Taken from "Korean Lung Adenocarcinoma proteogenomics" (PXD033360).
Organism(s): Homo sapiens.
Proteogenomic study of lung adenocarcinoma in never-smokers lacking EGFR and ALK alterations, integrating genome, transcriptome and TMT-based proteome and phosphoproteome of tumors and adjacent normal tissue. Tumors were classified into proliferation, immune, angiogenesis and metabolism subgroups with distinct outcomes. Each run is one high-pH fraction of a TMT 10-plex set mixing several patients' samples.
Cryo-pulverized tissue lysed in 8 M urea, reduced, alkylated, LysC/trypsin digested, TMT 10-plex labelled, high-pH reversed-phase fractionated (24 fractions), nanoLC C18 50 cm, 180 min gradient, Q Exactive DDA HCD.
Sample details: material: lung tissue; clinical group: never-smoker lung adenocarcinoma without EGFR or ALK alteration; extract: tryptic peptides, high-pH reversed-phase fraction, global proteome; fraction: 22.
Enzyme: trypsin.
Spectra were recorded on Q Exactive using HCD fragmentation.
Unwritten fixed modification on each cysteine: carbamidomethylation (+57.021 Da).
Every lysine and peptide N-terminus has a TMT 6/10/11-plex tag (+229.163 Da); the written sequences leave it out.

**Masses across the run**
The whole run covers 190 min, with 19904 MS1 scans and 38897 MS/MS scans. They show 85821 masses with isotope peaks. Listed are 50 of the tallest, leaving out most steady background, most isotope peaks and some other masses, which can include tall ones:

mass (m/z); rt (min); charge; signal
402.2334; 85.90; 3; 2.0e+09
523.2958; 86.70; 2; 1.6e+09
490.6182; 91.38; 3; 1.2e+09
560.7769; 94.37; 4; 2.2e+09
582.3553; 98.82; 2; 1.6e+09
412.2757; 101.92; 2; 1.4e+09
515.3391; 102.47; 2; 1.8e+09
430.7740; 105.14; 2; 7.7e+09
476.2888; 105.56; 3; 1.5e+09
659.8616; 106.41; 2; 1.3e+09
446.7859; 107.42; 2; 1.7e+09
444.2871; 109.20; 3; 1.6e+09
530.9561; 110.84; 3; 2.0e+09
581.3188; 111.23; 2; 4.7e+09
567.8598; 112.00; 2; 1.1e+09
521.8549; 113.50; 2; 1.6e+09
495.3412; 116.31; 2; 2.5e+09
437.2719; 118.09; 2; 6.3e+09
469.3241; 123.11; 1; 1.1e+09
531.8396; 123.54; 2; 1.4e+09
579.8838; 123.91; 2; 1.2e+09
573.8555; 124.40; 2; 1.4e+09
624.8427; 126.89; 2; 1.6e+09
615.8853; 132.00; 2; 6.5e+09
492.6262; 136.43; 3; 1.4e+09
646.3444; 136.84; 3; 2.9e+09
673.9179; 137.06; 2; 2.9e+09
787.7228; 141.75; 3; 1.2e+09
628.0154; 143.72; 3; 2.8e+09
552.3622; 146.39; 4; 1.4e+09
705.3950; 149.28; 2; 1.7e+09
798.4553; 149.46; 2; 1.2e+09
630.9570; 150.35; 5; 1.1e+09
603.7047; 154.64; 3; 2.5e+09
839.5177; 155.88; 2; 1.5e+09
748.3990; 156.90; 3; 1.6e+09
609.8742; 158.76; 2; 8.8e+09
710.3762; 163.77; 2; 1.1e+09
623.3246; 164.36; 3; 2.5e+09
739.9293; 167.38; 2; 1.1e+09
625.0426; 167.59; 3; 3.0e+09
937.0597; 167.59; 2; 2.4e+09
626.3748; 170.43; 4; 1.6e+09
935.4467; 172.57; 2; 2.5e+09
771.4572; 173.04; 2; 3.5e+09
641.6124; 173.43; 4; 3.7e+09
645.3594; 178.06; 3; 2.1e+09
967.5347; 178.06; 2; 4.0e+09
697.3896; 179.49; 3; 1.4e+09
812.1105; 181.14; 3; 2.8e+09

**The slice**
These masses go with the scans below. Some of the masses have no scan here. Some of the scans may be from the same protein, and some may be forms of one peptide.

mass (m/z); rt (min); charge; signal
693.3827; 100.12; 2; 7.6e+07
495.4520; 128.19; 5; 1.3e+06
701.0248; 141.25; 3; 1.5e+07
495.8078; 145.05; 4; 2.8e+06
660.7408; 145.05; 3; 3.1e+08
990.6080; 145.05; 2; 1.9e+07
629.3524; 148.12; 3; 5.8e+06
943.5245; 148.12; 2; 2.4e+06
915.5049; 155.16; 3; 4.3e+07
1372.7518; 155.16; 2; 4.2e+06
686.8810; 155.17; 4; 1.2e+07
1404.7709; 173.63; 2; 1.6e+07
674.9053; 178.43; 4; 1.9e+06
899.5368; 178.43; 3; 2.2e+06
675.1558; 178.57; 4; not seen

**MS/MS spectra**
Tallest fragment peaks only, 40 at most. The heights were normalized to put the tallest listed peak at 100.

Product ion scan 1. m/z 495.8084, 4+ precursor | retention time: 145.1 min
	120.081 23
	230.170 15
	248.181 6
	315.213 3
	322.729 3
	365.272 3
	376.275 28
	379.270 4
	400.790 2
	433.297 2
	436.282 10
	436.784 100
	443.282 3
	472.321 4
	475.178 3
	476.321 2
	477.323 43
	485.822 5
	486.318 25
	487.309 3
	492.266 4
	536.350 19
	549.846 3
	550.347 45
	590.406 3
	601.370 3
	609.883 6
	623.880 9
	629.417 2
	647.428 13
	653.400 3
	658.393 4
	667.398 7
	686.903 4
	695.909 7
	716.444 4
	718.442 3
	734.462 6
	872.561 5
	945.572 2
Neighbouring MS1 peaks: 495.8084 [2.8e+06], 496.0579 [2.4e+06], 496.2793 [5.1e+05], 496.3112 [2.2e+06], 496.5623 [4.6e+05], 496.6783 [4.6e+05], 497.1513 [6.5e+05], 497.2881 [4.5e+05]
Top hit: GKLDVQFSGLTK
Probability: 0.99
Lower-ranked matches: none found
What each peak is: 376.275 = y1, 477.323 = y2, 590.406 = y3, 647.428 = y4, 734.462 = y5, 322.729 = b2++, 379.270 = b3++, 872.561 = b4, 436.784 = b4++, 486.318 = b5++, 550.347 = b6++, 623.880 = b7++, 667.398 = b8++, 695.909 = b9++, 629.417 = y4-H2O, 315.213 = y4-H2O++, 716.444 = y5-H2O, 658.393 = b8-H2O++, 686.903 = b9-H2O++, 120.081 = F immonium, 230.170 = cleaved tag

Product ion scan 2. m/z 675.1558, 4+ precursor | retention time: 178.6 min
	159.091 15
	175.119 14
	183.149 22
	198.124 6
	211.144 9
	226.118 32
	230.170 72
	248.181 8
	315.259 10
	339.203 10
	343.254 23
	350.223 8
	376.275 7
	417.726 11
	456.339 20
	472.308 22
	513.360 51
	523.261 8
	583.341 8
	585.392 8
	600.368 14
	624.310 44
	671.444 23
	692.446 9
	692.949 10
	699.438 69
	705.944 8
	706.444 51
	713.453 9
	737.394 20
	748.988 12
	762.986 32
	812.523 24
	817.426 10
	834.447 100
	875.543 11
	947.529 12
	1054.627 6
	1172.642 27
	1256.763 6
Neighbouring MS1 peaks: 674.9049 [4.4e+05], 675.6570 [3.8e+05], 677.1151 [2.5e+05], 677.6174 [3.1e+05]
Top hit: LLGWIQNKLPQLPITNFSR at M+1
Probability: 0.99
Lower-ranked matches: none found
What each peak is: 175.119 = y1, 523.261 = y4, 624.310 = y5, 737.394 = y6, 834.447 = y7, 417.726 = y7++, 947.529 = y8, 1172.642 = y10, 343.254 = b1, 456.339 = b2, 513.360 = b3, 699.438 = b4, 812.523 = b5, 1054.627 = b7, 706.444 = b8++, 762.986 = b9++, 875.543 = b11++, 817.426 = y7-NH3, 315.259 = a1, 671.444 = a4, 183.149 = LP-CO internal, 198.124 = PQ-CO internal, 211.144 = LP internal, 226.118 = PQ internal, 339.203 = LPQ internal, 472.308 = NK internal, 585.392 = NKL internal, 600.368 = QNK internal, 713.453 = IQNK internal, 159.091 = W immonium, 230.170 = cleaved tag

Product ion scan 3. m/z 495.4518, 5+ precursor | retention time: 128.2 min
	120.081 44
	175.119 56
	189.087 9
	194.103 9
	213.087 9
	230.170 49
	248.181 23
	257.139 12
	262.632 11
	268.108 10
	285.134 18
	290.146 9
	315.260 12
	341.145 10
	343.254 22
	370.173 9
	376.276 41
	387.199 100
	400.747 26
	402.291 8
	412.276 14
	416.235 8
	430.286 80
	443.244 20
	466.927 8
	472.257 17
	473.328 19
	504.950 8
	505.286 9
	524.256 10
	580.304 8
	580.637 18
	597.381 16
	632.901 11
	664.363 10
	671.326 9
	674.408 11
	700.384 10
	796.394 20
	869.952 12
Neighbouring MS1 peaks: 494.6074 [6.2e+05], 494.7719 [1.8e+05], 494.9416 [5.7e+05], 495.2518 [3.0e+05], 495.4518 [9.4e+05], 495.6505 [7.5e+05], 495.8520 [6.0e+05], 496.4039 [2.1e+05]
Top hit: LSPFM[+15.9949]ADIRDAPQDFHPDR
Probability: 0.90
Lower-ranked matches: none found
What each peak is: 175.119 = y1, 290.146 = y2, 387.199 = y3, 194.103 = y3++, 524.256 = y4, 262.632 = y4++, 671.326 = y5, 343.254 = b1, 430.286 = b2, 674.408 = b4, 370.173 = y3-NH3, 412.276 = b2-H2O, 315.260 = a1, 402.291 = a2, 213.087 = PD internal, 257.139 = FH-CO internal, 285.134 = FH internal, 341.145 = PQD internal, 120.081 = F immonium, 230.170 = cleaved tag

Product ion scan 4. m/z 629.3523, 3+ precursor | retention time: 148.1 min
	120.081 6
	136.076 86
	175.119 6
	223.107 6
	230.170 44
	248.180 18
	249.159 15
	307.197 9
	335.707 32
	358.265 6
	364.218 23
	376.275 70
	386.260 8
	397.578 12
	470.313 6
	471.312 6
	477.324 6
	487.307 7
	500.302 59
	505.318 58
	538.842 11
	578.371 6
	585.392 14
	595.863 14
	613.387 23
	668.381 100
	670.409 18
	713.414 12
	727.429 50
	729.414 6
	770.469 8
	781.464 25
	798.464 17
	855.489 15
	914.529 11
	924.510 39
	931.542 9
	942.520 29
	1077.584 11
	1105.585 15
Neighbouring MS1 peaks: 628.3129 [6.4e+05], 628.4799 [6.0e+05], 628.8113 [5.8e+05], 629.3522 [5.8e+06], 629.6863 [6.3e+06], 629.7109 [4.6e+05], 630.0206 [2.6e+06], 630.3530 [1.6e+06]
Top hit: GVNIGGAGSYIYEK
Probability: 0.99
Lower-ranked matches: none found
What each peak is: 376.275 = y1, 505.318 = y2, 668.381 = y3, 781.464 = y4, 386.260 = b2, 500.302 = b3, 613.387 = b4, 670.409 = b5, 727.429 = b6, 798.464 = b7, 855.489 = b8, 942.520 = b9, 1105.585 = b10, 487.307 = y2-H2O, 924.510 = b9-H2O, 358.265 = a2, 585.392 = a4, 770.469 = a7, 914.529 = a9, 1077.584 = a10, 136.076 = Y immonium, 230.170 = cleaved tag

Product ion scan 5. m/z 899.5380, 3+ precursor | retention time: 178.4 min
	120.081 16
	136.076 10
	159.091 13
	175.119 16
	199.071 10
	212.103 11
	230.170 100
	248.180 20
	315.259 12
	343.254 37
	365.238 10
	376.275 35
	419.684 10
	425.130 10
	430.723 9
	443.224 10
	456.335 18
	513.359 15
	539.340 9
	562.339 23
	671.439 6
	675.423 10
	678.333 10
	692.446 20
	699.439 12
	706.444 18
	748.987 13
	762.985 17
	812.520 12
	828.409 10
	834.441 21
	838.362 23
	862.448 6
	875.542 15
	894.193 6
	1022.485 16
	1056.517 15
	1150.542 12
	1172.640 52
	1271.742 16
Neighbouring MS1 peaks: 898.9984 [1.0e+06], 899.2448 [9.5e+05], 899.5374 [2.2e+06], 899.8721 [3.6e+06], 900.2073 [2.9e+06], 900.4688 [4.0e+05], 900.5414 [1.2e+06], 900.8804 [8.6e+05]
Top hit: LLGWIQNKLPQLPITNFSR
Probability: 0.99
Lower-ranked matches: none found
What each peak is: 175.119 = y1, 834.441 = y7, 1172.640 = y10, 343.254 = b1, 456.335 = b2, 513.359 = b3, 699.439 = b4, 812.520 = b5, 706.444 = b8++, 762.985 = b9++, 875.542 = b11++, 315.259 = a1, 671.439 = a4, 120.081 = F immonium, 159.091 = W immonium, 230.170 = cleaved tag

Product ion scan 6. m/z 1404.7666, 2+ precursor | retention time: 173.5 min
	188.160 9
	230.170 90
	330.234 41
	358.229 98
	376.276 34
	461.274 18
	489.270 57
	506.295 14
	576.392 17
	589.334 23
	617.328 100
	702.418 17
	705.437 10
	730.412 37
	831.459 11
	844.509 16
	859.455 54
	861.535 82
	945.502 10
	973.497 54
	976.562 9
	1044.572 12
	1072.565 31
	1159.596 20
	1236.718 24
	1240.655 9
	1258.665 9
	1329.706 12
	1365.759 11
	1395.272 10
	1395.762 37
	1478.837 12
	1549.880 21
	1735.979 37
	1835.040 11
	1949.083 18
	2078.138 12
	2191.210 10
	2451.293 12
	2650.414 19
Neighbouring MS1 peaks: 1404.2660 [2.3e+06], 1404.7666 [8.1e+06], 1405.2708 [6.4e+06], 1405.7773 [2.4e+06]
Top hit: QMQLENVSVALEFLDRESIK at M+1
Probability: 0.99
Lower-ranked matches: none found
What each peak is: 376.276 = y1, 576.392 = y3, 705.437 = y4, 861.535 = y5, 976.562 = y6, 1236.718 = y8, 1365.759 = y9, 1478.837 = y10, 1549.880 = y11, 1735.979 = y13, 1835.040 = y14, 1949.083 = y15, 2078.138 = y16, 2191.210 = y17, 358.229 = b1, 489.270 = b2, 617.328 = b3, 730.412 = b4, 859.455 = b5, 973.497 = b6, 1072.565 = b7, 1159.596 = b8, 1258.665 = b9, 1329.706 = b10, 844.509 = y5-NH3, 1240.655 = b9-H2O, 330.234 = a1, 461.274 = a2, 589.334 = a3, 702.418 = a4, 831.459 = a5, 945.502 = a6, 1044.572 = a7, 1395.272 = p-H2O++, 1395.762 = p-NH3++, 230.170 = cleaved tag

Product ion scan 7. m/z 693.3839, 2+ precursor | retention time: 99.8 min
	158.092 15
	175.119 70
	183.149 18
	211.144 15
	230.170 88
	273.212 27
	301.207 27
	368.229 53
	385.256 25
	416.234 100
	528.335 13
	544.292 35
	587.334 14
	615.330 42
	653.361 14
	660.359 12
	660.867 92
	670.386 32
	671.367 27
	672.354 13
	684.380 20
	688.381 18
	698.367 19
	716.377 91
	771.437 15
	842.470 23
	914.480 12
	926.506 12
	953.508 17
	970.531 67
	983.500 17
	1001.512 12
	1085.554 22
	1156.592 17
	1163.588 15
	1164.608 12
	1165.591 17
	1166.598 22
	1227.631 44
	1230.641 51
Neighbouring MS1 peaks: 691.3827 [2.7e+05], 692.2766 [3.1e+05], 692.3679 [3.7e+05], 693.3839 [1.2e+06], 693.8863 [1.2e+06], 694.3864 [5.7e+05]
Top hit: ADQATPTSPIR
Probability: 0.99
Lower-ranked matches: none found
What each peak is: 175.119 = y1, 385.256 = y3, 670.386 = y6, 771.437 = y7, 842.470 = y8, 970.531 = y9, 1085.554 = y10, 301.207 = b1, 416.234 = b2, 544.292 = b3, 615.330 = b4, 716.377 = b5, 914.480 = b7, 1001.512 = b8, 158.092 = y1-NH3, 368.229 = y3-NH3, 653.361 = y6-NH3, 953.508 = y9-NH3, 698.367 = b5-H2O, 983.500 = b8-H2O, 273.212 = a1, 587.334 = a4, 688.381 = a5, 684.380 = p-H2O++, 183.149 = PI-CO internal, 211.144 = PI internal, 230.170 = cleaved tag

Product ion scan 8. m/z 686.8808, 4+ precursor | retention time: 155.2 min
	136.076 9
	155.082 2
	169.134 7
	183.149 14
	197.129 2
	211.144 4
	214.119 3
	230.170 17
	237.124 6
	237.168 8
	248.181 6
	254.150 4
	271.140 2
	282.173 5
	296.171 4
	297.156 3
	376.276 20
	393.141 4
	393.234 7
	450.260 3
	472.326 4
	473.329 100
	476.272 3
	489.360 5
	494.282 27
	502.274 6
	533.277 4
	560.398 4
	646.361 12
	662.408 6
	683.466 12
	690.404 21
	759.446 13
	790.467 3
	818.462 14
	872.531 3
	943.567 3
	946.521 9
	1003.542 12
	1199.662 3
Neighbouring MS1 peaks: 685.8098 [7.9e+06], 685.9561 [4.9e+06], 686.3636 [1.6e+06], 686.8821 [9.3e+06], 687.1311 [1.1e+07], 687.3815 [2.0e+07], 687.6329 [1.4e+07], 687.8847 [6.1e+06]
Top hit: YTPVQQGPVGVNVTYGGDPIPK
Probability: 0.90
Lower-ranked matches: none found
What each peak is: 376.276 = y1, 473.329 = y2, 237.168 = y2++, 683.466 = y4, 393.234 = b1, 494.282 = b2, 690.404 = b4, 818.462 = b5, 946.521 = b6, 1003.542 = b7, 1199.662 = b9, 476.272 = b2-H2O, 662.408 = a4, 790.467 = a5, 155.082 = GP internal, 169.134 = PV-CO internal, 183.149 = PI-CO internal, 197.129 = PV internal, 211.144 = PI internal, 214.119 = VN internal, 254.150 = GPV internal, 271.140 = GVN internal, 393.141 = YGGD internal, 136.076 = Y immonium, 230.170 = cleaved tag
Probably mixed in: ESSLILAVTPANM[+15.9949]DLANSDALK/4 at m/z 687.63, with 489.360 = y2, 533.277 = b3, 560.398 = y3, 646.361 = b4, 759.446 = b5, 872.531 = b6, 943.567 = b7

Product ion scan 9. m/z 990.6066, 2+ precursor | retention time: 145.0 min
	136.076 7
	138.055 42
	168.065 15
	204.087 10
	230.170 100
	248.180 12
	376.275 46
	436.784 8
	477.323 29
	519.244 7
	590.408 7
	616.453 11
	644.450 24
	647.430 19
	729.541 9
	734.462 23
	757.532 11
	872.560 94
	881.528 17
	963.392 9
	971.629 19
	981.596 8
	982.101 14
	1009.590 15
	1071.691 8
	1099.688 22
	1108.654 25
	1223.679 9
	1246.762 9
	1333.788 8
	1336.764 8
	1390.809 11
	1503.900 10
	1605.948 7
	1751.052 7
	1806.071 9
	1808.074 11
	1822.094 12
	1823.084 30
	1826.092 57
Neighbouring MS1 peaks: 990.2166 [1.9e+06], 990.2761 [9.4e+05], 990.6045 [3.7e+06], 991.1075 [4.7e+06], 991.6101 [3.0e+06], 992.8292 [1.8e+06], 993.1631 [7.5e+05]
Same neutral mass as scan 1, in a different charge state and at about the same time. The peaks in common include scan 1's b4, y1, y2, y3, y4 and y5.
Top hit: GKLDVQFSGLTK
Probability: 0.99
Lower-ranked matches: none found
What each peak is: 376.275 = y1, 477.323 = y2, 590.408 = y3, 647.430 = y4, 734.462 = y5, 881.528 = y6, 1009.590 = y7, 1108.654 = y8, 1223.679 = y9, 1336.764 = y10, 644.450 = b2, 757.532 = b3, 872.560 = b4, 971.629 = b5, 1099.688 = b6, 1246.762 = b7, 1333.788 = b8, 1390.809 = b9, 1503.900 = b10, 616.453 = a2, 729.541 = a3, 1071.691 = a6, 981.596 = p-H2O++, 982.101 = p-NH3++, 230.170 = cleaved tag

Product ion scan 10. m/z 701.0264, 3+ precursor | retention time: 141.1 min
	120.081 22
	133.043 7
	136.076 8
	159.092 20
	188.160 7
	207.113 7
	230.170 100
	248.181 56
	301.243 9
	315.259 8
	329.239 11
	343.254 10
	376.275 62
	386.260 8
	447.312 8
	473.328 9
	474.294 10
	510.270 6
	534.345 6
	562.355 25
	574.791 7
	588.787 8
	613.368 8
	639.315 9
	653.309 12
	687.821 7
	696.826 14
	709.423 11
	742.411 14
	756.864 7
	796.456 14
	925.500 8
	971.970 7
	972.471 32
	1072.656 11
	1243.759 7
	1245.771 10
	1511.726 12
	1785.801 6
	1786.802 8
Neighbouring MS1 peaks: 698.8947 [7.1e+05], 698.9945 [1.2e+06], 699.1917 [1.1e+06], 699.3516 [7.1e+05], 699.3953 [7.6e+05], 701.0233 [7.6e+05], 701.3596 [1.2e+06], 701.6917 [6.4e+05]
Top hit: IMRECQEESFWK
Probability: 0.99
Lower-ranked matches: none found
What each peak is: 376.275 = y1, 562.355 = y2, 709.423 = y3, 796.456 = y4, 925.500 = y5, 343.254 = b1, 474.294 = b2, 588.787 = b7++, 653.309 = b8++, 696.826 = b9++, 613.368 = b3-NH3, 742.411 = b4-NH3, 687.821 = b9-H2O++, 315.259 = a1, 120.081 = F immonium, 133.043 = C(cam) immonium, 159.092 = W immonium, 230.170 = cleaved tag

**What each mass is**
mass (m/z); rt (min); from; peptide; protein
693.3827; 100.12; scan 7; ADQATPTSPIR; FLNA
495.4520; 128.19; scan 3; LSPFM[+15.9949]ADIRDAPQDFHPDR; FLNA
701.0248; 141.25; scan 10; IMRECQEESFWK; OCIAD2
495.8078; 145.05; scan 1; GKLDVQFSGLTK; FLNA
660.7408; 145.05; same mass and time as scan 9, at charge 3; GKLDVQFSGLTK; FLNA
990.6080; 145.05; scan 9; GKLDVQFSGLTK; FLNA
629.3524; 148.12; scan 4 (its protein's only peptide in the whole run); GVNIGGAGSYIYEK; CRIP2 (rests on one peptide)
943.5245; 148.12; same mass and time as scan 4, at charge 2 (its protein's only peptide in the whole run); GVNIGGAGSYIYEK; CRIP2 (rests on one peptide)
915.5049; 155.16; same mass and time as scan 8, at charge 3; YTPVQQGPVGVNVTYGGDPIPK; FLNA
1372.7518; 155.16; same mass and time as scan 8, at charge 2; YTPVQQGPVGVNVTYGGDPIPK; FLNA
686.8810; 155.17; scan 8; YTPVQQGPVGVNVTYGGDPIPK; FLNA
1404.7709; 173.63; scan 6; QMQLENVSVALEFLDRESIK at M+1; FLNA (or a close relative)
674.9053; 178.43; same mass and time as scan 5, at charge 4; LLGWIQNKLPQLPITNFSR; FLNA
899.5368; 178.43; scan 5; LLGWIQNKLPQLPITNFSR; FLNA
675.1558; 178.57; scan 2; LLGWIQNKLPQLPITNFSR at M+1; FLNA

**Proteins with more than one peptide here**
- Scans 1, 2, 3, 5, 6, 7, 8 and 9: 6 peptides of Filamin-A (FLNA, P21333). These scans cover residues 101-120, 172-190, 656-674, 853-863, 905-916 and 937-958 of its 2647 residues. 1 of the peptides could also come from a close relative.